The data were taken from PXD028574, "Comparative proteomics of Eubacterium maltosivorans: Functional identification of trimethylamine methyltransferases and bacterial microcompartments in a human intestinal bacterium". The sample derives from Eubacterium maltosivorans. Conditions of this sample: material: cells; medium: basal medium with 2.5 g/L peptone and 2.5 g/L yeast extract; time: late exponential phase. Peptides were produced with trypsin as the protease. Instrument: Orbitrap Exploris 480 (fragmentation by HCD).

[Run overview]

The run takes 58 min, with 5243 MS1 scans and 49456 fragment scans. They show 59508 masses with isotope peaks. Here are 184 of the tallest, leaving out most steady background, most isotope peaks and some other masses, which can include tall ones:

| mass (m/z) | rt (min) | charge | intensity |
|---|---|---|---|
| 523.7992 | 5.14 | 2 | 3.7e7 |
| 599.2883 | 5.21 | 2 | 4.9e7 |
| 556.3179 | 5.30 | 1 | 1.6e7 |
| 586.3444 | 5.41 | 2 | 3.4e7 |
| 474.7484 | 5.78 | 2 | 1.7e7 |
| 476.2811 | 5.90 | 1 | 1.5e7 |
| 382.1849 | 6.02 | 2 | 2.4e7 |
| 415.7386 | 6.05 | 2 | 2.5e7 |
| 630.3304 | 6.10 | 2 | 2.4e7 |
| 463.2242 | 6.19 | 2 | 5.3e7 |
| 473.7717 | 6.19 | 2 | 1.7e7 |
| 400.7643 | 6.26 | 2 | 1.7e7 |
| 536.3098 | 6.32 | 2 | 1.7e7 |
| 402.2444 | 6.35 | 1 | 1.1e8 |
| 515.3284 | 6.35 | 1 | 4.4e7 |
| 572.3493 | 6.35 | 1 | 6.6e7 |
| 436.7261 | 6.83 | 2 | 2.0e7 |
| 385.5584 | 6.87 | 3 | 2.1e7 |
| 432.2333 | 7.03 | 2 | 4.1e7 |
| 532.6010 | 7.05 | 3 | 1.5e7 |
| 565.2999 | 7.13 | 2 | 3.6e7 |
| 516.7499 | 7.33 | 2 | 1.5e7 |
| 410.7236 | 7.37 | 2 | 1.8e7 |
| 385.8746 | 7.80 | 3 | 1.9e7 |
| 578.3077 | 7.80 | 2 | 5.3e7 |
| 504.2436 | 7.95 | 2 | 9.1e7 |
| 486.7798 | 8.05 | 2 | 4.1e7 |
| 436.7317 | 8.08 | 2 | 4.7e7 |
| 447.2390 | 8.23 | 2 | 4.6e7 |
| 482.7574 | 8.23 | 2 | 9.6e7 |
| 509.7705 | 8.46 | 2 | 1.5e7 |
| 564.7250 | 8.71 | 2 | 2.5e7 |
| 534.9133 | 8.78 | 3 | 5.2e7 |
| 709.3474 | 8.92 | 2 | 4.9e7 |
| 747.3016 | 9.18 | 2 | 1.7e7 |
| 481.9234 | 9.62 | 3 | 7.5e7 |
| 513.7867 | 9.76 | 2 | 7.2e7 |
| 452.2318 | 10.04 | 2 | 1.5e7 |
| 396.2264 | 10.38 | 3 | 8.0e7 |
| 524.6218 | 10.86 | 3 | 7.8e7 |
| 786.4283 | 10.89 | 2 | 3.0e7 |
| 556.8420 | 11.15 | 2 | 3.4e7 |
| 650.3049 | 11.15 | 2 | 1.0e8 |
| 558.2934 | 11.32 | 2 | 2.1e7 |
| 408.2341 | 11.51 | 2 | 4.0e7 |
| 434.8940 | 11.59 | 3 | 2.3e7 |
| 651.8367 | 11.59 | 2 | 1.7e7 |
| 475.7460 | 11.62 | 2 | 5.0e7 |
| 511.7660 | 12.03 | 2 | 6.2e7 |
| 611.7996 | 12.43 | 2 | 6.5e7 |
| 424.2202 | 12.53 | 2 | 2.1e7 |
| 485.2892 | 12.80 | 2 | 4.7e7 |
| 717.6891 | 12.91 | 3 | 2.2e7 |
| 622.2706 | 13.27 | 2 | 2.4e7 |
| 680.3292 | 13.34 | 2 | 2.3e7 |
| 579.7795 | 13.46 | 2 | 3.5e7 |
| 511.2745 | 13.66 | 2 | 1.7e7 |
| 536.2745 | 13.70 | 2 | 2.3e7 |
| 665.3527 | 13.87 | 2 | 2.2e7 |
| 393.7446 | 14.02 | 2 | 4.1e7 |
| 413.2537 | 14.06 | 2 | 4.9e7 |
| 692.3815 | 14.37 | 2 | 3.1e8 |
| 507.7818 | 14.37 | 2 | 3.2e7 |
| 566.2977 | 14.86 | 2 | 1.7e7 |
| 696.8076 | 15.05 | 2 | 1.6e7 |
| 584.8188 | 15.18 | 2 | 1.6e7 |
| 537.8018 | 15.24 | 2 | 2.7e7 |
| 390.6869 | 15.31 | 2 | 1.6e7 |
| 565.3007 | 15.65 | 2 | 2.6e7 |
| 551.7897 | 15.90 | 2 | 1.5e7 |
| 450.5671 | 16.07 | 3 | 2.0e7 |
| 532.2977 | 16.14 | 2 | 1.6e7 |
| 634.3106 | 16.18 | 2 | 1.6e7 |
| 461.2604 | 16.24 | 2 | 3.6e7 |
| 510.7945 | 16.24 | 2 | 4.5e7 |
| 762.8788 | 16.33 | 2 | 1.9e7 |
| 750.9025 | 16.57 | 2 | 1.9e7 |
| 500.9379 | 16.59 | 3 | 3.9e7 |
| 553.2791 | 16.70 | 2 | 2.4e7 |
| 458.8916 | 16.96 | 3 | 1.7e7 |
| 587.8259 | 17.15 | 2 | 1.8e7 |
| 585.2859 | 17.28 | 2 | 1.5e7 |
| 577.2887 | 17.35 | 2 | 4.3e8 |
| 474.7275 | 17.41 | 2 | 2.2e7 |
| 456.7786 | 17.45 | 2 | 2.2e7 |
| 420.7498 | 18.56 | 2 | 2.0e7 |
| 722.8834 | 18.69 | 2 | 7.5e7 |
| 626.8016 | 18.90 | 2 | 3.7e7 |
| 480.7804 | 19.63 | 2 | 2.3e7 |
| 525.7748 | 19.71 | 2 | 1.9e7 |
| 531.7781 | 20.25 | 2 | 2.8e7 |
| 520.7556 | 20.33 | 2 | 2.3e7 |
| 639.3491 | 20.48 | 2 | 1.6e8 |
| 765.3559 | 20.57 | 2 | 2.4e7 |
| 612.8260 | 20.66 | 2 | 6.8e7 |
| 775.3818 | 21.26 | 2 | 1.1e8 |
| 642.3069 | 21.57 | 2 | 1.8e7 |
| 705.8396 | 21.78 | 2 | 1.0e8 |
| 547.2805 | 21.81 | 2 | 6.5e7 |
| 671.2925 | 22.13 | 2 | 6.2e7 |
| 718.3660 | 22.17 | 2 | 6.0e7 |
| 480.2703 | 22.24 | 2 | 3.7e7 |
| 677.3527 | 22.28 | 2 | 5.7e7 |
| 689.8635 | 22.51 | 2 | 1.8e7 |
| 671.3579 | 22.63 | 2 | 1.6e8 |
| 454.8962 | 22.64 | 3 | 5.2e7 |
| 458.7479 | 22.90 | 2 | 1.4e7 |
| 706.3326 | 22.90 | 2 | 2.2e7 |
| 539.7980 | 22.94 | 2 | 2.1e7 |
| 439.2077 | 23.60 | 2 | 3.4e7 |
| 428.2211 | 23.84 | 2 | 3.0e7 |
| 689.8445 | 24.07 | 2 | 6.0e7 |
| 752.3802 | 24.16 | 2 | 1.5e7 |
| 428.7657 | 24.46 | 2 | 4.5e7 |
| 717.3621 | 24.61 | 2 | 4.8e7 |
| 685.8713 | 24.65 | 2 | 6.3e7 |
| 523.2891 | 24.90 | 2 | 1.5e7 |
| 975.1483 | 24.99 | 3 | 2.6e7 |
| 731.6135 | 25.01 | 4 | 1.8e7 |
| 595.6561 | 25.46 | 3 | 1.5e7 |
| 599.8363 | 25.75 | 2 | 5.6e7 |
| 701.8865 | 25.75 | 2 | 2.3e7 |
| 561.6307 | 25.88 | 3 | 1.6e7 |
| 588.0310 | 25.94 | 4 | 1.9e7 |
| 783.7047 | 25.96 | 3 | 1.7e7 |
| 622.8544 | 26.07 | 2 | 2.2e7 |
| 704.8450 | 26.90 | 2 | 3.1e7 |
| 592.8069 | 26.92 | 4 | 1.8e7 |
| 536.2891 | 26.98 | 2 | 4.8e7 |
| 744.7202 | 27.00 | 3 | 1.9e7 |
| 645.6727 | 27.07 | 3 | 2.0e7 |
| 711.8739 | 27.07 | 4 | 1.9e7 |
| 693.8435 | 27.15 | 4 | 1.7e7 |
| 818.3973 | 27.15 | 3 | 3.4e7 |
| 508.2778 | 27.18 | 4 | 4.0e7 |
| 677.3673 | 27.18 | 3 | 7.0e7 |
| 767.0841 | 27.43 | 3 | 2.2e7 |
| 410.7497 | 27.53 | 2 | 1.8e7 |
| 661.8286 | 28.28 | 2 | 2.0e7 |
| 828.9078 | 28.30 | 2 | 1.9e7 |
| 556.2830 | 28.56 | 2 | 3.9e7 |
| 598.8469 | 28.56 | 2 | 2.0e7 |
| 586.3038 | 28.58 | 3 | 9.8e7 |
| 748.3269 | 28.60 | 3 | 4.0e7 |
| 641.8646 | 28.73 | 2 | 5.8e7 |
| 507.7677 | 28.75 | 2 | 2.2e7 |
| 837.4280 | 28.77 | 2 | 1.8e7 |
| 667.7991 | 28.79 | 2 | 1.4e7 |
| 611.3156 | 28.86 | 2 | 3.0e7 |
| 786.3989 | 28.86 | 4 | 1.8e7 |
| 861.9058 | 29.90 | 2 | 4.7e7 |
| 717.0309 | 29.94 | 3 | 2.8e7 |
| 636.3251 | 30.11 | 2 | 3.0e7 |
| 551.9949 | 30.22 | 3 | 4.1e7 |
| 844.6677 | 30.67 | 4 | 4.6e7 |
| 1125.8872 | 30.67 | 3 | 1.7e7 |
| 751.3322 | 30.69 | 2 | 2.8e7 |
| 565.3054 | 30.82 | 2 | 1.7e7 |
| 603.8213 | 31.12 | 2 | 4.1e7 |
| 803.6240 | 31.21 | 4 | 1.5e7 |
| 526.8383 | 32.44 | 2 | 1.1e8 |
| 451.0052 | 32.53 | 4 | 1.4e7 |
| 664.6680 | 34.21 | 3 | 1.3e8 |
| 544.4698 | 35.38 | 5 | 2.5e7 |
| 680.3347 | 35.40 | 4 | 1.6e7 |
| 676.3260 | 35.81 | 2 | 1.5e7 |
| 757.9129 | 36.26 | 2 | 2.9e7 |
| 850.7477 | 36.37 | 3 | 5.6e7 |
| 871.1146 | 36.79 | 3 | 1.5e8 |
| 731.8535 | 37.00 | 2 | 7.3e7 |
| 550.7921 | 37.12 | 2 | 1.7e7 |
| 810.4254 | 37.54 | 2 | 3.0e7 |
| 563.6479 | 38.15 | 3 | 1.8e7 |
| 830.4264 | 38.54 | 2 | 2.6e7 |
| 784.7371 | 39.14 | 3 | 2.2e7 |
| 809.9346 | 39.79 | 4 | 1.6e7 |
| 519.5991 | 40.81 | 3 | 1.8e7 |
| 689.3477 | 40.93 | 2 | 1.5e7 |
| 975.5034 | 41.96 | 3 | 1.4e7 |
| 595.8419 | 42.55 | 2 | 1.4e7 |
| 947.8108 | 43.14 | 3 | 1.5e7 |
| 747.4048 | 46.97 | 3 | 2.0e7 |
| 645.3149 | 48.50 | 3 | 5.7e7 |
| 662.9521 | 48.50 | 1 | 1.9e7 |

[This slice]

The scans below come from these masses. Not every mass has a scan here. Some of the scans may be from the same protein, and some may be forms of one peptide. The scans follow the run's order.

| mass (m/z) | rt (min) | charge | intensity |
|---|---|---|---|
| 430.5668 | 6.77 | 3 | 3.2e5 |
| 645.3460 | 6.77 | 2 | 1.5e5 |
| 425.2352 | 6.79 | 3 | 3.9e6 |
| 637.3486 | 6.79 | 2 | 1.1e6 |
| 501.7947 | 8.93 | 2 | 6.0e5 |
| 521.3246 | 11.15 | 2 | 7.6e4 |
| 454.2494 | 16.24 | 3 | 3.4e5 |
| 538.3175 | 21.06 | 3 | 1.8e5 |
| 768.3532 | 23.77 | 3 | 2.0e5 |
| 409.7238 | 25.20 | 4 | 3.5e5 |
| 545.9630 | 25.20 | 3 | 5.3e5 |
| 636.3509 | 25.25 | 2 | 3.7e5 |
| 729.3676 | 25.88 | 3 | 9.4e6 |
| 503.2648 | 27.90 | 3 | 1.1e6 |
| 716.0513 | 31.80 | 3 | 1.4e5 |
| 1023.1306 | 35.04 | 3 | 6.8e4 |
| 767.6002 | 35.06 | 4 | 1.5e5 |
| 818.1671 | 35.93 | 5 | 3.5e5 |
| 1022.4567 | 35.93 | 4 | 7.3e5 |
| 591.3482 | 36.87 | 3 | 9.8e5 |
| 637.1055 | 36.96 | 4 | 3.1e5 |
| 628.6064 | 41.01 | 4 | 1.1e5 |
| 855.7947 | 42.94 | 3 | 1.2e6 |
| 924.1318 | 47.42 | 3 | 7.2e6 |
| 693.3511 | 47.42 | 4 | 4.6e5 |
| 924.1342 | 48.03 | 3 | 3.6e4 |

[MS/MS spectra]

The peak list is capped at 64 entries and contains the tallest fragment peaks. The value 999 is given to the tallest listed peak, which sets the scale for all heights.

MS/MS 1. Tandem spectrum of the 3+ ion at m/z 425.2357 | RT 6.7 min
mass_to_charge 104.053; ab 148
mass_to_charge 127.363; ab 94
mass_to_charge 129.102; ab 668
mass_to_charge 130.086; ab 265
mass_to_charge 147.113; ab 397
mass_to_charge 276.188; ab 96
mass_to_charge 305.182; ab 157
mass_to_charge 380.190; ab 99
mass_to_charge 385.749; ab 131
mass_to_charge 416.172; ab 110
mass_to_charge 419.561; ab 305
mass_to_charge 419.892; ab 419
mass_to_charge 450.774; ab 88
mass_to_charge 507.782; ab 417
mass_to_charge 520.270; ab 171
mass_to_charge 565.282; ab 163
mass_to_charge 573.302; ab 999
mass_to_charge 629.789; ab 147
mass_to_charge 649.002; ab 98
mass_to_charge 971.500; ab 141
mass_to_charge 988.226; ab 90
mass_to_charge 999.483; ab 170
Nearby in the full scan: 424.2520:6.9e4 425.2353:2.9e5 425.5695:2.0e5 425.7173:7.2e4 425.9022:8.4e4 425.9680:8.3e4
What each peak is: 147.113 = y1, 305.182 = y3, 385.749 = y7^2, 507.782 = y9^2, 573.302 = y10^2, 380.190 = b6^2, 129.102 = y1-H2O, 130.086 = y1-NH3, 520.270 = b9-NH3^2, 419.561 = precursor-NH3^3, 104.053 = imm. M, 419.892 = precursor-NH3^3+i
Best candidate: KMDEVRPISAK, very strong
Source protein: Polyribonucleotide nucleotidyltransferase (pnp, A0A4P9C4Q7)

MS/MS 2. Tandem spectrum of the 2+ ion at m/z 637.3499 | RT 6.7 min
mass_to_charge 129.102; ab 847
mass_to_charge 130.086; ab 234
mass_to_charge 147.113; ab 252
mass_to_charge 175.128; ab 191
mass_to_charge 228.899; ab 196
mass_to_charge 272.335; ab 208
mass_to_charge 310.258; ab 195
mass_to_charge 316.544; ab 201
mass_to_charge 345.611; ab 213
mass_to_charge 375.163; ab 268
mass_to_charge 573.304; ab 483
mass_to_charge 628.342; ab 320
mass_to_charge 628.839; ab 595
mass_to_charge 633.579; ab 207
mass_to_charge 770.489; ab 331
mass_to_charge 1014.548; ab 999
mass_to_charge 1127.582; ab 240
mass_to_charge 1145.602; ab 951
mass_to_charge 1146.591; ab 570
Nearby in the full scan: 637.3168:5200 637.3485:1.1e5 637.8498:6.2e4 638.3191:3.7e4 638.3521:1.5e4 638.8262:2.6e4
What each peak is: 147.113 = y1, 770.489 = y7, 1014.548 = y9, 1145.602 = y10, 573.304 = y10^2, 375.163 = b3, 1127.582 = b10, 129.102 = y1-H2O, 130.086 = y1-NH3, 628.342 = precursor-H2O^2, 628.839 = precursor-NH3^2
Best candidate: KMDEVRPISAK, very strong
Source protein: Polyribonucleotide nucleotidyltransferase (pnp, A0A4P9C4Q7)

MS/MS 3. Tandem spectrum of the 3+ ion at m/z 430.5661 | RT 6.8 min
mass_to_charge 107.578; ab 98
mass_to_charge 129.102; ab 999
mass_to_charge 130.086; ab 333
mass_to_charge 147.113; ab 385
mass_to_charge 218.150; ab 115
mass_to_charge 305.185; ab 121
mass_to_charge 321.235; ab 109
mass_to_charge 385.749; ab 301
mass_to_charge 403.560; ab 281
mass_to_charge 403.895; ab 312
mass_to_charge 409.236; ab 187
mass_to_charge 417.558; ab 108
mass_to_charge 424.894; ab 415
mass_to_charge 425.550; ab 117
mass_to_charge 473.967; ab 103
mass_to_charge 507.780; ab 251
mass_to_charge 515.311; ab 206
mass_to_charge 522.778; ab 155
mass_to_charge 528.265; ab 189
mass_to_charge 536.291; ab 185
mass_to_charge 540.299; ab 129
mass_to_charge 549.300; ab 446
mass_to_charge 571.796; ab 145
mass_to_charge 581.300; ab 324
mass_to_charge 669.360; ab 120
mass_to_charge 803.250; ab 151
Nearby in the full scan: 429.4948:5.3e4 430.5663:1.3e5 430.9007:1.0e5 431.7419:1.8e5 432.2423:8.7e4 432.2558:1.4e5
Relative to scan 1, this peptide measures about 15.99 Da heavier. The peaks in common include scan 1's y1, y3, y7^2 and y9^2. Moved by the same mass, divided by the ion's charge: that scan's y10^2 to 581.300.
What each peak is: 147.113 = y1, 218.150 = y2, 305.185 = y3, 515.311 = y5, 385.749 = y7^2, 507.780 = y9^2, 581.300 = y10^2, 129.102 = y1-H2O, 130.086 = y1-NH3, 549.300 = y10-CH4SO^2, 528.265 = b9-NH3^2, 409.236 = precursor-CH4SO^3, 424.894 = precursor-NH3^3
Best candidate: KM(ox)DEVRPISAK, very strong
Source protein: Polyribonucleotide nucleotidyltransferase (pnp, A0A4P9C4Q7)

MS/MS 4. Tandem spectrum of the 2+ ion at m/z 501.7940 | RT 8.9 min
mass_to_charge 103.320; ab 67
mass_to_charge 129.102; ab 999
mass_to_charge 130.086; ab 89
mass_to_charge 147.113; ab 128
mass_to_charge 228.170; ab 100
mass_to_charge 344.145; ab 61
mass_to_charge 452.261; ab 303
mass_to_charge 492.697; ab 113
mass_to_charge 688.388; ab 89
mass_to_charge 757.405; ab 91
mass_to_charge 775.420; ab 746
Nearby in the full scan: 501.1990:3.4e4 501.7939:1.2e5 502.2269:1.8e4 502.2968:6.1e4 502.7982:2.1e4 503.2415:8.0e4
What each peak is: 147.113 = y1, 688.388 = y6, 775.420 = y7, 452.261 = y8^2, 228.170 = b2, 757.405 = b7, 129.102 = y1-H2O, 130.086 = y1-NH3, 344.145 = VED internal
Best candidate: VKSVEDVVK, very strong
Source protein: Polyribonucleotide nucleotidyltransferase (pnp, A0A4P9C4Q7)

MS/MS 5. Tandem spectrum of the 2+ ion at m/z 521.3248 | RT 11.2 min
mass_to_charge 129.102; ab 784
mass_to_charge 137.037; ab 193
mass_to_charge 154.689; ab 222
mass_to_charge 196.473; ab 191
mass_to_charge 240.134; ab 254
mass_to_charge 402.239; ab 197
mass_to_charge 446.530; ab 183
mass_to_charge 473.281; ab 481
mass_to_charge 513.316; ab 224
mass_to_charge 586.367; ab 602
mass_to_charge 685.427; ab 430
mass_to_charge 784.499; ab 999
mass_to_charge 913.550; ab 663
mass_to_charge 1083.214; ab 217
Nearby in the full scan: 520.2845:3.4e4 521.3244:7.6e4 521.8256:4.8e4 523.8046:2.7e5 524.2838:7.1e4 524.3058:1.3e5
What each peak is: 402.239 = y4, 473.281 = y5, 586.367 = y6, 685.427 = y7, 784.499 = y8, 913.550 = y9, 240.134 = b2-H2O
Best candidate: KEVVLAGAVR, very strong
Source protein: Acetyl-CoA acetyltransferase (CPZ25_015195, A0A4V1GMA6)

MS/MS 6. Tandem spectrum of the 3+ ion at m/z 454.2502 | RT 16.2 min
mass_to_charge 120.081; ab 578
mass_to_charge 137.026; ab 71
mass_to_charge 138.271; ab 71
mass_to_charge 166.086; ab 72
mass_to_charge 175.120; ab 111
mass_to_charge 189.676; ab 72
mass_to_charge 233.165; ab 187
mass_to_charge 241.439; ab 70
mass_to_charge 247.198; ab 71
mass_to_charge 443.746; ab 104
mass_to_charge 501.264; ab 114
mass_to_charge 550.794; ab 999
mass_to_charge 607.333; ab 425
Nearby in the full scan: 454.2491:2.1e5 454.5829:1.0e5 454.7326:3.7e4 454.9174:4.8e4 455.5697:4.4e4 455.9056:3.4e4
What each peak is: 175.120 = y1, 443.746 = y8^2, 501.264 = y9^2, 550.794 = y10^2, 607.333 = y11^2, 233.165 = a2, 120.081 = imm. F
Best candidate: FLVDRDGNVVAR, strong
Source protein: Glutathione peroxidase (CPZ25_017440, A0A4P9CBL7)

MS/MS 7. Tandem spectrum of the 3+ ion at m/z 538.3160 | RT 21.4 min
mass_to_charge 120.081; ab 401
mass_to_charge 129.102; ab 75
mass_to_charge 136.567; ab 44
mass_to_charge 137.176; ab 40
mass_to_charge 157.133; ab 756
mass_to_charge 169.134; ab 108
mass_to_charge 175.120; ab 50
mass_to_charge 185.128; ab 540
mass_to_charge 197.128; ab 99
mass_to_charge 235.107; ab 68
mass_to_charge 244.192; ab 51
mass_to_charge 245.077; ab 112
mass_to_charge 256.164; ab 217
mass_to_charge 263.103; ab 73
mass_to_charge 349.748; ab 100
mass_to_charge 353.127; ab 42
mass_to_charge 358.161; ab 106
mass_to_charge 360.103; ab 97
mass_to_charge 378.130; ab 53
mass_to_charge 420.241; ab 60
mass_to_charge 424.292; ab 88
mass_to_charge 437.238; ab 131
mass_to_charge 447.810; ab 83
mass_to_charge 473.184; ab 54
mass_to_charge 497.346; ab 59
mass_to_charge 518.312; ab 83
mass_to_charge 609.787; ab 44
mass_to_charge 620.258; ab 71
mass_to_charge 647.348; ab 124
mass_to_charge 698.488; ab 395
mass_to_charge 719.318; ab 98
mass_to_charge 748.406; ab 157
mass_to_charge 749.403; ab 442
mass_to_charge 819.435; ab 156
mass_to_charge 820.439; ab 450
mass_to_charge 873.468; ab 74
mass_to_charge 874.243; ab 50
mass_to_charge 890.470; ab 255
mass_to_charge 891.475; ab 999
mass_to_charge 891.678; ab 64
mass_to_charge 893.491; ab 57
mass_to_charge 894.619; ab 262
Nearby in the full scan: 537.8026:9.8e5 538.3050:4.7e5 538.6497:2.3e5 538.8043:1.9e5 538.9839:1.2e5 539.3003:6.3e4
What each peak is: 698.488 = y6, 349.748 = y6^2, 894.619 = y8, 447.810 = y8^2, 497.346 = y9^2, 263.103 = b2, 378.130 = b3, 620.258 = b5, 719.318 = b6, 129.102 = y1-H2O, 235.107 = a2, 358.161 = DEI internal, 360.103 = DDE internal, 424.292 = VPVK internal, 473.184 = DDEI internal, 120.081 = imm. F
Best candidate: FDDEIVPVPVKVKK, strong
Source protein: Acetyl-CoA acetyltransferase (CPZ25_015195, A0A4V1GMA6)
Probably mixed in: ALAATEVIMR, charge 2, m/z 537.80; its peaks: 175.120 = y1, 185.128 = b2, 256.164 = b3, 518.312 = y4, 748.406 = y6, 819.435 = y7

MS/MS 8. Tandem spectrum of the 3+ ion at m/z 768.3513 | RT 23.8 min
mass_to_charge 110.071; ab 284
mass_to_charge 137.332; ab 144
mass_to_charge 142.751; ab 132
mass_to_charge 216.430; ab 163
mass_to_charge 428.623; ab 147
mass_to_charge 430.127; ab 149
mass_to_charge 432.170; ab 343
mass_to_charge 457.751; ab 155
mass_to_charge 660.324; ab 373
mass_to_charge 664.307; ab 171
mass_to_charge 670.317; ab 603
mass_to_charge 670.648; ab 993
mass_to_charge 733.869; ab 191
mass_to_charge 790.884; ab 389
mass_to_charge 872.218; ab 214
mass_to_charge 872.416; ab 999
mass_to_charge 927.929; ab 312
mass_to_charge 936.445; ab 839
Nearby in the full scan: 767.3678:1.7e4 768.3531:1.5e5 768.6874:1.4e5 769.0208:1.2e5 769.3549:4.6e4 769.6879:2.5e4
What each peak is: 660.324 = y12^2, 733.869 = y13^2, 790.884 = y14^2, 872.416 = y15^2, 936.445 = y16^2, 670.317 = y17^3, 432.170 = b3, 927.929 = y16-NH3^2, 110.071 = imm. H, 670.648 = y17^3+i
Best candidate: YMHQYNFPGYSVGEARPMR, strong
Source protein: Polyribonucleotide nucleotidyltransferase (pnp, A0A4P9C4Q7)

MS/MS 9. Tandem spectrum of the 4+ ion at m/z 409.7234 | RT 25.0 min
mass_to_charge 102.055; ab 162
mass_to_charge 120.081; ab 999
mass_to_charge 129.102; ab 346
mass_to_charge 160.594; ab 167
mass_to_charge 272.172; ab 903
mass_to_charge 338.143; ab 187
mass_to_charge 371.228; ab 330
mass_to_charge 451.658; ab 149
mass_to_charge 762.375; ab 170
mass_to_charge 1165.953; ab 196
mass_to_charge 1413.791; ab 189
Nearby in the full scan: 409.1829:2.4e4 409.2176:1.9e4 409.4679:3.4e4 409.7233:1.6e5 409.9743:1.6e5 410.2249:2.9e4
What each peak is: 272.172 = y2, 762.375 = y6, 371.228 = b3, 102.055 = imm. E, 120.081 = imm. F
Best candidate: KEIVEFKVDEFPR, strong
Source protein: Acetyl-CoA acetyltransferase (CPZ25_015195, A0A4V1GMA6)

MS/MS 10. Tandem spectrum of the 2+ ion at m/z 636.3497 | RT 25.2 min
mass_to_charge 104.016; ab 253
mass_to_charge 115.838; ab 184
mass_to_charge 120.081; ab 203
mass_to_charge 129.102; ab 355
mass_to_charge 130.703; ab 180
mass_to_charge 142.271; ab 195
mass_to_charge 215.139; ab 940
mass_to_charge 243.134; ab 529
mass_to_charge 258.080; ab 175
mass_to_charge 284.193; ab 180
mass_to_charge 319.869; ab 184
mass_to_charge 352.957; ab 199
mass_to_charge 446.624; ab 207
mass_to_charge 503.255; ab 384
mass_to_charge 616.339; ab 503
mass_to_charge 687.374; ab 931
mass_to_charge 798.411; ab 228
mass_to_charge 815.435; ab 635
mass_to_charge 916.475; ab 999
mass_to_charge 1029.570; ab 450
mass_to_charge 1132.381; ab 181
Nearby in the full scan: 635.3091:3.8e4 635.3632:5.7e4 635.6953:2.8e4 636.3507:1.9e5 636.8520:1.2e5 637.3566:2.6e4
What each peak is: 503.255 = y4, 616.339 = y5, 687.374 = y6, 815.435 = y7, 916.475 = y8, 1029.570 = y9, 243.134 = b2, 798.411 = y7-NH3, 215.139 = a2
Best candidate: EILTQALEQAR, very strong
Source protein: Polyribonucleotide nucleotidyltransferase (pnp, A0A4P9C4Q7)

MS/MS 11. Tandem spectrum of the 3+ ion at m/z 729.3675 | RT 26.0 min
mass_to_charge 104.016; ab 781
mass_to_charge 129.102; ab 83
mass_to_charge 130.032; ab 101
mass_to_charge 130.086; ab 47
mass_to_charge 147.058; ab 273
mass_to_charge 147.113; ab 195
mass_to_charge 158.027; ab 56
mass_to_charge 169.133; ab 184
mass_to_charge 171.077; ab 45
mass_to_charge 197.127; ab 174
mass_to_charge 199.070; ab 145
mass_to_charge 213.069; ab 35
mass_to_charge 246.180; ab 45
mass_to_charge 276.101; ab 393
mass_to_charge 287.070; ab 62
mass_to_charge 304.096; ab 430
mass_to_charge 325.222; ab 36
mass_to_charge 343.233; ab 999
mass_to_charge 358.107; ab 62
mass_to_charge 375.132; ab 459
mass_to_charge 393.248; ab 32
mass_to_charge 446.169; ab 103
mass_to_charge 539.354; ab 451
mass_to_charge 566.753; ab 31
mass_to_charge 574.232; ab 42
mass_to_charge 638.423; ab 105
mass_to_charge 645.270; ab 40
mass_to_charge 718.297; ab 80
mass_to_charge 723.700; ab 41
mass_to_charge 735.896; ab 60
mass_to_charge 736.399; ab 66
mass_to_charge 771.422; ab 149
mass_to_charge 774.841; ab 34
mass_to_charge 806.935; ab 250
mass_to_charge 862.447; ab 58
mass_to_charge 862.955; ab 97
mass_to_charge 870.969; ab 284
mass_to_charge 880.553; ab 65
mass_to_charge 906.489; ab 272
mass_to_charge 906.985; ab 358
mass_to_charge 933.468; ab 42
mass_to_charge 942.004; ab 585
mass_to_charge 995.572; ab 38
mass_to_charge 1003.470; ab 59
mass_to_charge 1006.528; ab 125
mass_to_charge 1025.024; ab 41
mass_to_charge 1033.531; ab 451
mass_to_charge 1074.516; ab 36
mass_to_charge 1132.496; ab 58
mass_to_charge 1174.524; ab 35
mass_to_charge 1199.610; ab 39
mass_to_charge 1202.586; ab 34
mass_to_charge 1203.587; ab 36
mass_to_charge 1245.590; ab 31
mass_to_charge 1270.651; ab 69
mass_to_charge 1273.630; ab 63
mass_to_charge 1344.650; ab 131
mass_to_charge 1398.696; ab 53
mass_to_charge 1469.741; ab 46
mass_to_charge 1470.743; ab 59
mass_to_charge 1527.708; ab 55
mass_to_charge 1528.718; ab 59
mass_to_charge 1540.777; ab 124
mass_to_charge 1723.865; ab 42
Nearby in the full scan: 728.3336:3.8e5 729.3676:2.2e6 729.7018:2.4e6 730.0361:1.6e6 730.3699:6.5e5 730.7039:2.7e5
What each peak is: 147.113 = y1, 246.180 = y2, 343.233 = y3, 539.354 = y5, 638.423 = y6, 880.553 = y8, 995.572 = y9, 735.896 = y13^2, 771.422 = y14^2, 806.935 = y15^2, 870.969 = y16^2, 906.489 = y17^2, 942.004 = y18^2, 1006.528 = y19^2, 304.096 = b2, 375.132 = b3, 446.169 = b4, 574.232 = b5, 645.270 = b6, 718.297 = b13^2, 774.841 = b14^2, 129.102 = y1-H2O, 130.086 = y1-NH3, 325.222 = y3-H2O, 862.447 = y16-NH3^2, 147.058 = a1, 276.101 = a2, 723.700 = precursor-NH3^3, 169.133 = VP-CO internal, 197.127 = VP internal, 393.248 = VPVP internal, 736.399 = y13^2+i, 862.955 = y16-NH3^2+i, 906.985 = y17^2+i
Best candidate: C(pam)EAAQAAGRFDDEIVPVPVK, strong
Source protein: Acetyl-CoA acetyltransferase (CPZ25_015195, A0A4V1GMA6)

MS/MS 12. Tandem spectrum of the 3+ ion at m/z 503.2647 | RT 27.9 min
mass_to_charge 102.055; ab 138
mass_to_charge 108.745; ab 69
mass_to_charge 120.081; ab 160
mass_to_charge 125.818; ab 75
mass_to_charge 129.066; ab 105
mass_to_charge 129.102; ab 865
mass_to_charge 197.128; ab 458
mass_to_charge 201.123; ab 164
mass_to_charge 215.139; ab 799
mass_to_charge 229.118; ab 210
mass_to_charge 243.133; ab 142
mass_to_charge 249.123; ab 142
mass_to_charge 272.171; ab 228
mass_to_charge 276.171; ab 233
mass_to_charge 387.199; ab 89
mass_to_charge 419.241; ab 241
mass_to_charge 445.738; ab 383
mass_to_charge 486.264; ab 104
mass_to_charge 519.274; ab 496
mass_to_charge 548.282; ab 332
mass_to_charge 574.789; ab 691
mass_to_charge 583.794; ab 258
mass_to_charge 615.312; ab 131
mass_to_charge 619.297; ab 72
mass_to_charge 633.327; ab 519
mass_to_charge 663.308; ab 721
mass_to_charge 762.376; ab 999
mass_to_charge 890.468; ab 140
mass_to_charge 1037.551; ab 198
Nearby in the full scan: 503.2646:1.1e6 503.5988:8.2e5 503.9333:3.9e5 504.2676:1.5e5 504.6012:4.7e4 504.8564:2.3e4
Relative to scan 9, the neutral mass is about 128.09 Da lighter. Shared peaks include scan 9's y2 and y6. Shifted by that mass: that scan's b3 to 243.133 (b2 here).
What each peak is: 272.171 = y2, 419.241 = y3, 548.282 = y4, 663.308 = y5, 762.376 = y6, 890.468 = y7, 445.738 = y7^2, 519.274 = y8^2, 583.794 = y9^2, 633.327 = y10^2, 243.133 = b2, 574.789 = y9-H2O^2, 102.055 = a1, 215.139 = a2, 201.123 = VE-CO internal, 229.118 = VE internal, 276.171 = FK internal, 120.081 = imm. F
Best candidate: EIVEFKVDEFPR, very strong
Source protein: Acetyl-CoA acetyltransferase (CPZ25_015195, A0A4V1GMA6)

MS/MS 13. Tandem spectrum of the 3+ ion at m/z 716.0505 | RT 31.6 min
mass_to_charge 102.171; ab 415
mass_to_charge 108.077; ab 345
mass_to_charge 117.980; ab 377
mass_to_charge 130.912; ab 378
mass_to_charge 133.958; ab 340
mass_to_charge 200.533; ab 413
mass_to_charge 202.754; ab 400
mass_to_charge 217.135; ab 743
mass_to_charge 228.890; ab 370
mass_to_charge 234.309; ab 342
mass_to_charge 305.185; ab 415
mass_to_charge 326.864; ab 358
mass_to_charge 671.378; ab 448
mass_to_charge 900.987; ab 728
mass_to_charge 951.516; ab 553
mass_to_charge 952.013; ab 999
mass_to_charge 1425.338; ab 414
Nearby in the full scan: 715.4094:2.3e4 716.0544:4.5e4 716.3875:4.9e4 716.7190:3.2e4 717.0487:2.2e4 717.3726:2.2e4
What each peak is: 671.378 = y13^2, 900.987 = y17^2, 951.516 = y18^2, 217.135 = a2, 952.013 = y18^2+i
Best candidate: IMTMTINPDKIRDVIGSGGK, weak
Source protein: Polyribonucleotide nucleotidyltransferase (pnp, A0A4P9C4Q7), if the peptide is right

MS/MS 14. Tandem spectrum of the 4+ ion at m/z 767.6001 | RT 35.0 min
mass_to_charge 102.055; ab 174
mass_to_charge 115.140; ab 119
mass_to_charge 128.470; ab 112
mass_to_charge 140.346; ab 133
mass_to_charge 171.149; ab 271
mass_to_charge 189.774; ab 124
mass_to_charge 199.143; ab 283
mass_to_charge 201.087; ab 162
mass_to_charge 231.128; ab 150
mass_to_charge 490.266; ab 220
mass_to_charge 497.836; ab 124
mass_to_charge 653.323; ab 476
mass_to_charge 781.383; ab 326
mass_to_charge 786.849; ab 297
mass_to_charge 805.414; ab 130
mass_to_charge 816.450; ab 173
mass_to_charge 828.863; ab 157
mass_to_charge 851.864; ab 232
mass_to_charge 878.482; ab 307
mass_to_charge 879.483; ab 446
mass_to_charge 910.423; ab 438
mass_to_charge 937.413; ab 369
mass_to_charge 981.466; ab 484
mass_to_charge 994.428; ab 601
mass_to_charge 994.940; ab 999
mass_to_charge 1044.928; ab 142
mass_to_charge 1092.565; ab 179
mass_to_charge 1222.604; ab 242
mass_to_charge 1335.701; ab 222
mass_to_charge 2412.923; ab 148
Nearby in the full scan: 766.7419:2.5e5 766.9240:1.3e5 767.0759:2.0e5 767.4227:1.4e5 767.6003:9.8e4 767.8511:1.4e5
What each peak is: 490.266 = y4, 653.323 = y5, 781.383 = y6, 910.423 = y7, 981.466 = y8, 786.849 = b14^2, 937.413 = b17^2, 994.428 = b18^2, 828.863 = b15-NH3^2, 201.087 = AE internal, 102.055 = imm. E
Best candidate: DGLTDAFNHYHMGITAENVAEQYDVTR, strong
Source protein: Acetyl-CoA acetyltransferase (CPZ25_015195, A0A4V1GMA6)

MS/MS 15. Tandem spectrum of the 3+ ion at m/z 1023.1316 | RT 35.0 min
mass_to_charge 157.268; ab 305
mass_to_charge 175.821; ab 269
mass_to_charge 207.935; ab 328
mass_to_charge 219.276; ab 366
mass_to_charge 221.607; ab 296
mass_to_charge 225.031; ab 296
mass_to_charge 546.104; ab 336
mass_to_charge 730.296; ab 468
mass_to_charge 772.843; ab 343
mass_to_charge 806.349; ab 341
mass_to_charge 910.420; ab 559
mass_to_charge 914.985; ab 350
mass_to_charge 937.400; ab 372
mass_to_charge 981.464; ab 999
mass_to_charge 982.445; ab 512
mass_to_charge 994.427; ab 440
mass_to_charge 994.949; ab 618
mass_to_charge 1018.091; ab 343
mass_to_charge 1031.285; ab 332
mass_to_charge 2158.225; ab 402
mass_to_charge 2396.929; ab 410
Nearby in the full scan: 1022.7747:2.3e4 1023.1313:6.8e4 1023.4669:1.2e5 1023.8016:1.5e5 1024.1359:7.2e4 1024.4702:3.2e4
Same neutral mass as scan 14, in a different charge state and at about the same time. Shared peaks include scan 14's b17^2, b18^2, y7 and y8.
What each peak is: 910.420 = y7, 981.464 = y8, 730.296 = b13^2, 937.400 = b17^2, 994.427 = b18^2
Best candidate: DGLTDAFNHYHMGITAENVAEQYDVTR, weak
Source protein: Acetyl-CoA acetyltransferase (CPZ25_015195, A0A4V1GMA6), if the peptide is right

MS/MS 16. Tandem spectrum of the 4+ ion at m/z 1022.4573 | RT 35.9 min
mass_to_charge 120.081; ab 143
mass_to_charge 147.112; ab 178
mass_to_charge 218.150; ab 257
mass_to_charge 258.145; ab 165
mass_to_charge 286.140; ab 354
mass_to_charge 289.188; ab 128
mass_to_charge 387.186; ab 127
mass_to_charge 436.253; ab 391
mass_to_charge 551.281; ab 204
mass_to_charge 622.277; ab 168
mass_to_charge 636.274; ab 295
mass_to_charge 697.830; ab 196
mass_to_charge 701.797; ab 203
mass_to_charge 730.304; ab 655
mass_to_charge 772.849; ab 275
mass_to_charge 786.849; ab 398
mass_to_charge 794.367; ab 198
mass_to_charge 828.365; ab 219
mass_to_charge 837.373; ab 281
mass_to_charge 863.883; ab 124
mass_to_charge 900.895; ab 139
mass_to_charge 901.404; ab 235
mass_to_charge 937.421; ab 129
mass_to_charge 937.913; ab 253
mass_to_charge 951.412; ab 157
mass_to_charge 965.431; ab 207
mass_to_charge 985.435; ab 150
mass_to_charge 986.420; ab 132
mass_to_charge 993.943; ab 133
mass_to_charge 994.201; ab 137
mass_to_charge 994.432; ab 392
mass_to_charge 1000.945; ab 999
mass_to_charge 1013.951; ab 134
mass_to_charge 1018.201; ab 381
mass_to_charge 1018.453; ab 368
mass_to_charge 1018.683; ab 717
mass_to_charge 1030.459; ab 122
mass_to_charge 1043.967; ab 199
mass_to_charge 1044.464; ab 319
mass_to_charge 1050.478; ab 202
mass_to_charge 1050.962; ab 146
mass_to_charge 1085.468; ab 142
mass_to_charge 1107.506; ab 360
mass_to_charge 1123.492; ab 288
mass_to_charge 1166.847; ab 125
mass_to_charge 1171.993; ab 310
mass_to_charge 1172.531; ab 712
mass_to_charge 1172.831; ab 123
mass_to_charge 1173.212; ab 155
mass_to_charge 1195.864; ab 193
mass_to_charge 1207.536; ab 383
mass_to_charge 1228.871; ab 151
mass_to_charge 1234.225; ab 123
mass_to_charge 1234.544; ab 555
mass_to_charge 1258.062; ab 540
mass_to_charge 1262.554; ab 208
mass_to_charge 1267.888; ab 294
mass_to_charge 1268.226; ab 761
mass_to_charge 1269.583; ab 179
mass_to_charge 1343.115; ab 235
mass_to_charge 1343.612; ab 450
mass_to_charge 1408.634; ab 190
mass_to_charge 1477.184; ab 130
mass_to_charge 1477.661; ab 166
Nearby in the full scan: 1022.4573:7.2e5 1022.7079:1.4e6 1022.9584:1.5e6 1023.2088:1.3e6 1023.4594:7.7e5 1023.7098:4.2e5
Against scan 14, this peptide measures about 1019.43 Da heavier. Recurring here: that scan's b14^2, b17^2 and b18^2.
What each peak is: 147.112 = y1, 218.150 = y2, 289.188 = y3, 436.253 = y4, 551.281 = y5, 794.367 = y7, 697.830 = y12^2, 900.895 = y15^2, 965.431 = y16^2, 1000.945 = y17^2, 1050.478 = y18^2, 1107.506 = y19^2, 1207.536 = y21^2, 1258.062 = y22^2, 1343.115 = y24^2, 1408.634 = y25^2, 1195.864 = y31^3, 1234.225 = y32^3, 1267.888 = y33^3, 286.140 = b3, 387.186 = b4, 636.274 = b11^2, 701.797 = b12^2, 730.304 = b13^2, 786.849 = b14^2, 837.373 = b15^2, 937.421 = b17^2, 994.432 = b18^2, 1043.967 = b19^2, 828.365 = b15-H2O^2, 863.883 = b16-H2O^2, 985.435 = b18-H2O^2, 258.145 = a3, 1018.201 = precursor-NH3^4, 120.081 = imm. F, 901.404 = y15^2+i, 1018.453 = precursor-NH3^4+i, 1044.464 = b19^2+i, 1268.226 = y33^3+i, 1343.612 = y24^2+i
Best candidate: DGLTDAFNHYHMGITAENVAEQYDVTREDQDDFAAK, very strong
Source protein: Acetyl-CoA acetyltransferase (CPZ25_015195, A0A4V1GMA6)

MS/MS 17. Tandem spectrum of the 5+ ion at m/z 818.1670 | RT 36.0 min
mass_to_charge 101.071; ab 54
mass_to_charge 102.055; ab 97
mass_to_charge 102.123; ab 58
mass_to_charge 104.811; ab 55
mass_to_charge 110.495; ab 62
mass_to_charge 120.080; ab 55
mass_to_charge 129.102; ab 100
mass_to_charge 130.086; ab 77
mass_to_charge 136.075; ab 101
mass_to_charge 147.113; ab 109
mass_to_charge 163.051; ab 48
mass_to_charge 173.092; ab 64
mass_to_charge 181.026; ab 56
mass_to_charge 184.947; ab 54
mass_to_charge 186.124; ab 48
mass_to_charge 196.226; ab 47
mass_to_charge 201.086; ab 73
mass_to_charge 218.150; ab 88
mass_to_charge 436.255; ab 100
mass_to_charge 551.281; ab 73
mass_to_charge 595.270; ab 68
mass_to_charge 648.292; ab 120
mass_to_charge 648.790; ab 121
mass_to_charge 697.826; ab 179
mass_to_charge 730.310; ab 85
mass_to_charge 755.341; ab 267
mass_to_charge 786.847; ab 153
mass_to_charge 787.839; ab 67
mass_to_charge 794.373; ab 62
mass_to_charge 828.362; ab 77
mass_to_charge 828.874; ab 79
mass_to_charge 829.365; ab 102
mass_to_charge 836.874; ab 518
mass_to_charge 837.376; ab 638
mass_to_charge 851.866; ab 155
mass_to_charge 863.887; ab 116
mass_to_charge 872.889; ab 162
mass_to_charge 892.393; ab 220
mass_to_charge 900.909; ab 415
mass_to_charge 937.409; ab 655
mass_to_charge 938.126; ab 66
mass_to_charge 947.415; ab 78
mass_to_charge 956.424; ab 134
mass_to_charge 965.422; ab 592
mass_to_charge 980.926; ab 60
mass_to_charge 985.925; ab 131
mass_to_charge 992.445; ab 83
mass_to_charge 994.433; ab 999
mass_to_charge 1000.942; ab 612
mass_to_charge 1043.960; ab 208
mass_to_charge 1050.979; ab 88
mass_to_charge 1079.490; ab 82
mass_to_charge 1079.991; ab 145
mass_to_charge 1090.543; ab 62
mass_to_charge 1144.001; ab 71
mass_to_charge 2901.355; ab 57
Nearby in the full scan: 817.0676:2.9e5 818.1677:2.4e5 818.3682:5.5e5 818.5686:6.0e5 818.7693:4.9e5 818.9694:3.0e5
Same neutral mass as scan 16, at another charge and at about the same time. Recurring here: scan 16's y2, y4, y5, y7, y12^2, y15^2, y16^2 and y17^2.
What each peak is: 147.113 = y1, 218.150 = y2, 436.255 = y4, 551.281 = y5, 794.373 = y7, 648.292 = y11^2, 697.826 = y12^2, 755.341 = y13^2, 836.874 = y14^2, 900.909 = y15^2, 965.422 = y16^2, 1000.942 = y17^2, 730.310 = b13^2, 786.847 = b14^2, 837.376 = b15^2, 872.889 = b16^2, 937.409 = b17^2, 994.433 = b18^2, 1043.960 = b19^2, 1079.490 = b20^2, 1144.001 = b21^2, 129.102 = y1-H2O, 130.086 = y1-NH3, 892.393 = y15-NH3^2, 956.424 = y16-H2O^2, 992.445 = y17-NH3^2, 828.362 = b15-H2O^2, 863.887 = b16-H2O^2, 985.925 = b18-NH3^2, 173.092 = TA internal, 201.086 = AE internal, 101.071 = imm. Q, 102.055 = imm. E, 120.080 = imm. F, 136.075 = imm. Y, 648.790 = y11^2+i, 1079.991 = b20^2+i
Best candidate: DGLTDAFNHYHMGITAENVAEQYDVTREDQDDFAAK, very strong
Source protein: Acetyl-CoA acetyltransferase (CPZ25_015195, A0A4V1GMA6)

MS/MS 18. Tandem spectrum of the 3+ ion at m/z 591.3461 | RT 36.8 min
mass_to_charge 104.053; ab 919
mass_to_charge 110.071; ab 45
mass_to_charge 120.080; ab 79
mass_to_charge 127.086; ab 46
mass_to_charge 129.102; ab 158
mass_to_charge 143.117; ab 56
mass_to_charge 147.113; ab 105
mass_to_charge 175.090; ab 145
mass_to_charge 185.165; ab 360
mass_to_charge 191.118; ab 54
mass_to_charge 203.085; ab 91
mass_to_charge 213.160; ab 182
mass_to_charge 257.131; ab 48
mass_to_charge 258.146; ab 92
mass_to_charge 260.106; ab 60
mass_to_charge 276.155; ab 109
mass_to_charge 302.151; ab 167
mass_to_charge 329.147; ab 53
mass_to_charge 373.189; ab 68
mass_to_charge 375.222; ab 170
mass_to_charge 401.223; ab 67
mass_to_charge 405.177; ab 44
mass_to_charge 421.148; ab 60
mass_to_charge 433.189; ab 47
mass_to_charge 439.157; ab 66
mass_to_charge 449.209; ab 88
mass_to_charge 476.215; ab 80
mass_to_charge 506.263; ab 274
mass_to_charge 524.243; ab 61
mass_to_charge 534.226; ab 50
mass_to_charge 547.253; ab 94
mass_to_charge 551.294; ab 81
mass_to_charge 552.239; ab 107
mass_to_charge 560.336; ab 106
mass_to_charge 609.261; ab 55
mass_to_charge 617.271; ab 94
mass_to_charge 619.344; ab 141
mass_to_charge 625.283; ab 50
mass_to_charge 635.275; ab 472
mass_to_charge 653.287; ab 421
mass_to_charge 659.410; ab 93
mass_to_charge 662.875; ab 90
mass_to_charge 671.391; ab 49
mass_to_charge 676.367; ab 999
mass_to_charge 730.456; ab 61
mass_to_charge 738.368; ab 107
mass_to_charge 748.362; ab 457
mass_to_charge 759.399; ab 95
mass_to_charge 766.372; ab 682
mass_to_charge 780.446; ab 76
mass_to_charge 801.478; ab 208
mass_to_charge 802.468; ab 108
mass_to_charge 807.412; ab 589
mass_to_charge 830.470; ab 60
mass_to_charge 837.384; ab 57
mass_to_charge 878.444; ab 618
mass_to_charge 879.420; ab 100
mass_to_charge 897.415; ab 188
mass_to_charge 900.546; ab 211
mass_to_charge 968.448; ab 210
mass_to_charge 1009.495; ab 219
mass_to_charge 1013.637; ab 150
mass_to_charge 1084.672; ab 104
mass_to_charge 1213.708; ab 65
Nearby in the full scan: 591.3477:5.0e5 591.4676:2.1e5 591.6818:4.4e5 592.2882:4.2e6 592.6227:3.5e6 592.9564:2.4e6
What each peak is: 147.113 = y1, 560.336 = y5, 659.410 = y6, 730.456 = y7, 801.478 = y8, 900.546 = y9, 1013.637 = y10, 1084.672 = y11, 1213.708 = y12, 671.391 = y13^2, 780.446 = y15^2, 213.160 = b2, 759.399 = b7, 129.102 = y1-H2O, 662.875 = y13-NH3^2, 185.165 = a2, 120.080 = imm. F
Best candidate: IVAFQEAIVAAVGVEKK, strong
Source protein: Polyribonucleotide nucleotidyltransferase (pnp, A0A4P9C4Q7)
Probably mixed in: EGHDLTIMAMGLMVEK, charge 3, m/z 592.29; its peaks: 276.155 = y2, 375.222 = y3, 439.157 = b4, 506.263 = y4, 552.239 = b5, 619.344 = y5, 653.287 = b6, 676.367 = y6, 766.372 = b7, 807.412 = y7, 878.444 = y8, 897.415 = b8, 968.448 = b9

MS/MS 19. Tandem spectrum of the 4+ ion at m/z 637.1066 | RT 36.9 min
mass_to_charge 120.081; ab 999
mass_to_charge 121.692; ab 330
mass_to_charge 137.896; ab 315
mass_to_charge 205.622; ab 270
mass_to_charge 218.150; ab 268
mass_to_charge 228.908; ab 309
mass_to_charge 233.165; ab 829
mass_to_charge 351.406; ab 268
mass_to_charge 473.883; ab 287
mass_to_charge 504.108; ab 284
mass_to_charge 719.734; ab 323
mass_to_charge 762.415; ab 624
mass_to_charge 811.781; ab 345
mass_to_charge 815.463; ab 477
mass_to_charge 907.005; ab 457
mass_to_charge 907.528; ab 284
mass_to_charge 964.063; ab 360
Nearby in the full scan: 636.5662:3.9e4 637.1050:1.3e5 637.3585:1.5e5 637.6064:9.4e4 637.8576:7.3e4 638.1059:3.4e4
What each peak is: 218.150 = y2, 815.463 = y8, 907.005 = y17^2, 762.415 = y21^3, 233.165 = a2, 120.081 = imm. F
Best candidate: IFETEIAGRPFKVEIGEVAQLAK, weak
Source protein: Polyribonucleotide nucleotidyltransferase (pnp, A0A4P9C4Q7), if the peptide is right

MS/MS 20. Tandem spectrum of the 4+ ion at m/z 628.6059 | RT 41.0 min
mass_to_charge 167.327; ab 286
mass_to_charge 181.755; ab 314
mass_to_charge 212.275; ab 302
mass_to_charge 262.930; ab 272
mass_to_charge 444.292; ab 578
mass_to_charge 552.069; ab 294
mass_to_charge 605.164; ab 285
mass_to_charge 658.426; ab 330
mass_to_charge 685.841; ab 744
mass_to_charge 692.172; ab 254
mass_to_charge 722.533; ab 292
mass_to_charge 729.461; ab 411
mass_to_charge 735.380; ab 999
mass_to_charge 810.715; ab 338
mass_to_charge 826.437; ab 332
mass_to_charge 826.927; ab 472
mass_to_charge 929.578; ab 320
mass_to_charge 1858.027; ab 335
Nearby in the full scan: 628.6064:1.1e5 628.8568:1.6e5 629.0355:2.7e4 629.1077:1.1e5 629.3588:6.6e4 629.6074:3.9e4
What each peak is: 444.292 = y4, 658.426 = y6, 729.461 = y7, 929.578 = y9, 685.841 = b13^2, 735.380 = b14^2, 826.437 = b16-H2O^2, 826.927 = b16-NH3^2
Best candidate: VHGSGLFTRGETQVLSIATLGVLR, strong
Source protein: Polyribonucleotide nucleotidyltransferase (pnp, A0A4P9C4Q7)

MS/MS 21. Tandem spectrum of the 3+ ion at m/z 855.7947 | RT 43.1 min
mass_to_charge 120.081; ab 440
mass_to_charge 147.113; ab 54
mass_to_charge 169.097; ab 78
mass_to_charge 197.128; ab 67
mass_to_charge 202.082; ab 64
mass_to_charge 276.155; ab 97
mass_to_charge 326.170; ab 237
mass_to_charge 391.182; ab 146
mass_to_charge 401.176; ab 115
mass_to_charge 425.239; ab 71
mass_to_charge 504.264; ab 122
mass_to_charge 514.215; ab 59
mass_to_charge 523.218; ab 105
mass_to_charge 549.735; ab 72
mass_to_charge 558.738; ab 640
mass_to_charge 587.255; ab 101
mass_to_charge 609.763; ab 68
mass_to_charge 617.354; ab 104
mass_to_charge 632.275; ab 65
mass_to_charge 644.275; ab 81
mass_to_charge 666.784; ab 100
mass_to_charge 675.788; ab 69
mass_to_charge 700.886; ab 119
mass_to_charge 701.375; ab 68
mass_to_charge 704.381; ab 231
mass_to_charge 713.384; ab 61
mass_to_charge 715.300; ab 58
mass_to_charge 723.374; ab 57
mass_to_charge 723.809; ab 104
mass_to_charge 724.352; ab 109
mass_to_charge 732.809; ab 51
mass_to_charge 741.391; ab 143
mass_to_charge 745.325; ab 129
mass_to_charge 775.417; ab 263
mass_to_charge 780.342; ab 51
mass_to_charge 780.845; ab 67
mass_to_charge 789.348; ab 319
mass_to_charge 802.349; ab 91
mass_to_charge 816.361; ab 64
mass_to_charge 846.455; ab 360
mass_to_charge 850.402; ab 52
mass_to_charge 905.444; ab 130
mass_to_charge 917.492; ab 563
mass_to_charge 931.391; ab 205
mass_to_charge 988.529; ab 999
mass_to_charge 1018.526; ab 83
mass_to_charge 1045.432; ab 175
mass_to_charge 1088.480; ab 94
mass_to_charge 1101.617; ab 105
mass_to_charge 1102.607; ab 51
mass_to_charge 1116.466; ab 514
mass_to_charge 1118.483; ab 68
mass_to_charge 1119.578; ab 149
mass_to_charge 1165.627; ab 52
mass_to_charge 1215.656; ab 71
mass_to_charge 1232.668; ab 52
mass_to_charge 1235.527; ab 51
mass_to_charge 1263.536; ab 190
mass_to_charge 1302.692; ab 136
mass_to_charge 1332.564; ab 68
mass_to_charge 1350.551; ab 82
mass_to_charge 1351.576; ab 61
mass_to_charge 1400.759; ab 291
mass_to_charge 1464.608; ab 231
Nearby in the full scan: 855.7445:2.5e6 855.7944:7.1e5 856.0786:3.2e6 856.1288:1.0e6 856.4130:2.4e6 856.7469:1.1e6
What each peak is: 147.113 = y1, 905.444 = y9, 1018.526 = y10, 1119.578 = y11, 1232.668 = y12, 1400.759 = y14, 700.886 = y14^2, 741.391 = b8, 1165.627 = b12, 1215.656 = y12-NH3, 723.374 = b8-H2O, 724.352 = b8-NH3
Best candidate: QSAVNAGIPVEVPALTLNNLCGSGLK, strong
Source protein: Acetyl-CoA acetyltransferase (CPZ25_015195, A0A4V1GMA6)

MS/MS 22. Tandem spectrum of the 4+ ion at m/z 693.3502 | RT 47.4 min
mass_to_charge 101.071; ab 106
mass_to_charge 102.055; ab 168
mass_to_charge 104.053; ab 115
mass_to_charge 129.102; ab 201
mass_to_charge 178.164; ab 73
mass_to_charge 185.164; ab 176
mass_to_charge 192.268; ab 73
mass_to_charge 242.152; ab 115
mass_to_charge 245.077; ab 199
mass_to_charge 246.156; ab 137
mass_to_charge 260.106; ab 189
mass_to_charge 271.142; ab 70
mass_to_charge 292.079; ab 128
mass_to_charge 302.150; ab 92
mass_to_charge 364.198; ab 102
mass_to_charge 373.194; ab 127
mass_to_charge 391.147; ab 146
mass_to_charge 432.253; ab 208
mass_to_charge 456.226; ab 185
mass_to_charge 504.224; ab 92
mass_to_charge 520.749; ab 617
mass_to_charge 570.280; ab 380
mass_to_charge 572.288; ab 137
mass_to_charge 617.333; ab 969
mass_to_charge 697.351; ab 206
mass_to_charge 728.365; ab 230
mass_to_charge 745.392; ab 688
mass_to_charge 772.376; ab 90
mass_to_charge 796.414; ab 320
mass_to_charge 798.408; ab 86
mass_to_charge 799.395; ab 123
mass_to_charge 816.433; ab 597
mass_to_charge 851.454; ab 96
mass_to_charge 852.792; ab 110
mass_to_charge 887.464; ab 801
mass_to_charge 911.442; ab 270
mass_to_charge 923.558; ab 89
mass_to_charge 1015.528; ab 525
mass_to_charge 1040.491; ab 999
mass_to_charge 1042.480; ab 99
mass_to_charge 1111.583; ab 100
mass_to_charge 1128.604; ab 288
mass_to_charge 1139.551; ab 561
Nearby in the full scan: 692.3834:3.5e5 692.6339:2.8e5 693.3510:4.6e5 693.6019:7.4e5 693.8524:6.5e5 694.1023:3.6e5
What each peak is: 246.156 = y2, 432.253 = y4, 617.333 = y6, 745.392 = y7, 373.194 = y7^2, 816.433 = y8, 887.464 = y9, 1015.528 = y10, 1128.604 = y11, 697.351 = b7, 796.414 = b8, 911.442 = b9, 456.226 = b9^2, 1040.491 = b10, 520.749 = b10^2, 1139.551 = b11, 570.280 = b11^2, 728.365 = y7-NH3, 364.198 = y7-H2O^2, 798.408 = y8-H2O, 799.395 = y8-NH3, 1111.583 = y11-NH3, 101.071 = a2, 245.077 = ED internal, 260.106 = GCV internal, 292.079 = MGC internal, 302.150 = LMG internal, 391.147 = MGCV internal, 102.055 = imm. E, 104.053 = imm. M
Best candidate: AGVKPEDVDEVLMGCVLQAAQGQSVAR, very strong
Source protein: Acetyl-CoA acetyltransferase (CPZ25_015195, A0A4V1GMA6)

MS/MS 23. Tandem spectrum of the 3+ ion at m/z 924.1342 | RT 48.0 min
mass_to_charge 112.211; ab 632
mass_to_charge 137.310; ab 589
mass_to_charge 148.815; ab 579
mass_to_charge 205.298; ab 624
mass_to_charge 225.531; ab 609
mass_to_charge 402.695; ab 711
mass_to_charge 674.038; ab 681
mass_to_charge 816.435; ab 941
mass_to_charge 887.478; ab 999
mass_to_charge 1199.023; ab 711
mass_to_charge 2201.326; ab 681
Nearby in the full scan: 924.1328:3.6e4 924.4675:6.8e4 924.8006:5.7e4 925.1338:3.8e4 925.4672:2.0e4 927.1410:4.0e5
What each peak is: 816.435 = y8, 887.478 = y9
Best candidate: AGVKPEDVDEVLMGCVLQAAQGQSVAR, weak
Source protein: Acetyl-CoA acetyltransferase (CPZ25_015195, A0A4V1GMA6), if the peptide is right

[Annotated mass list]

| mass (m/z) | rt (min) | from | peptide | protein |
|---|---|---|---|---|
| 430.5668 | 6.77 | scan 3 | KM(ox)DEVRPISAK | pnp |
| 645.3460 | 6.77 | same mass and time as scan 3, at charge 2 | KM(ox)DEVRPISAK | pnp |
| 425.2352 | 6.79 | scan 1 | KMDEVRPISAK | pnp |
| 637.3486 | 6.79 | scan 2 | KMDEVRPISAK | pnp |
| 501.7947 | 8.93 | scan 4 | VKSVEDVVK | pnp |
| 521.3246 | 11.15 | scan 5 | KEVVLAGAVR | Acetyl-CoA acetyltransferase (A0A4V1GMA6) |
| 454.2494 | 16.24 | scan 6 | FLVDRDGNVVAR | Glutathione peroxidase (A0A4P9CBL7) |
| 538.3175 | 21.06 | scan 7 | FDDEIVPVPVKVKK | Acetyl-CoA acetyltransferase (A0A4V1GMA6) |
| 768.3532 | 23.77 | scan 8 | YMHQYNFPGYSVGEARPMR | pnp |
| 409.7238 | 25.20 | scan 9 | KEIVEFKVDEFPR | Acetyl-CoA acetyltransferase (A0A4V1GMA6) |
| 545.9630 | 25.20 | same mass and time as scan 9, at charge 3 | KEIVEFKVDEFPR | Acetyl-CoA acetyltransferase (A0A4V1GMA6) |
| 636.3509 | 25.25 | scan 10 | EILTQALEQAR | pnp |
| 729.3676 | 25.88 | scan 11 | C(pam)EAAQAAGRFDDEIVPVPVK | Acetyl-CoA acetyltransferase (A0A4V1GMA6) |
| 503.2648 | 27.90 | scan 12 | EIVEFKVDEFPR | Acetyl-CoA acetyltransferase (A0A4V1GMA6) |
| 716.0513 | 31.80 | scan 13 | IMTMTINPDKIRDVIGSGGK (uncertain) | pnp, if the peptide is right |
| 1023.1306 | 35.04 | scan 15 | DGLTDAFNHYHMGITAENVAEQYDVTR (uncertain) | Acetyl-CoA acetyltransferase (A0A4V1GMA6), if the peptide is right |
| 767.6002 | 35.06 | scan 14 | DGLTDAFNHYHMGITAENVAEQYDVTR | Acetyl-CoA acetyltransferase (A0A4V1GMA6) |
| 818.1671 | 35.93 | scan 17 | DGLTDAFNHYHMGITAENVAEQYDVTREDQDDFAAK | Acetyl-CoA acetyltransferase (A0A4V1GMA6) |
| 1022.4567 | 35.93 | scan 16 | DGLTDAFNHYHMGITAENVAEQYDVTREDQDDFAAK | Acetyl-CoA acetyltransferase (A0A4V1GMA6) |
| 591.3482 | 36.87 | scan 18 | IVAFQEAIVAAVGVEKK | pnp |
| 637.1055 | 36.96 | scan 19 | IFETEIAGRPFKVEIGEVAQLAK (uncertain) | pnp, if the peptide is right |
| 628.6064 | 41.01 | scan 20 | VHGSGLFTRGETQVLSIATLGVLR | pnp |
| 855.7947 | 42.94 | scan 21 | QSAVNAGIPVEVPALTLNNLCGSGLK | Acetyl-CoA acetyltransferase (A0A4V1GMA6) |
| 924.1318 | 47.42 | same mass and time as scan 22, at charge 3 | AGVKPEDVDEVLMGCVLQAAQGQSVAR | Acetyl-CoA acetyltransferase (A0A4V1GMA6) |
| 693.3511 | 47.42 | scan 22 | AGVKPEDVDEVLMGCVLQAAQGQSVAR | Acetyl-CoA acetyltransferase (A0A4V1GMA6) |
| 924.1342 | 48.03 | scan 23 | AGVKPEDVDEVLMGCVLQAAQGQSVAR (uncertain) | Acetyl-CoA acetyltransferase (A0A4V1GMA6), if the peptide is right |

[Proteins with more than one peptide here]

- Scans 1, 2, 3, 4, 8, 10, 18 and 20: 6 peptides of Polyribonucleotide nucleotidyltransferase (pnp, A0A4P9C4Q7). These scans cover residues 212-228, 316-326, 333-356, 372-390, 513-523 and 655-663 of its 692 residues. Scans 13 and 19 may belong here too.
- Scans 5, 7, 9, 11, 12, 14, 16, 17, 21 and 22: 9 peptides of Acetyl-CoA acetyltransferase (CPZ25_015195, A0A4V1GMA6). These scans cover residues 3-12, 42-94, 147-182 and 187-221 of its 393 residues. Scans 15 and 23 may belong here too.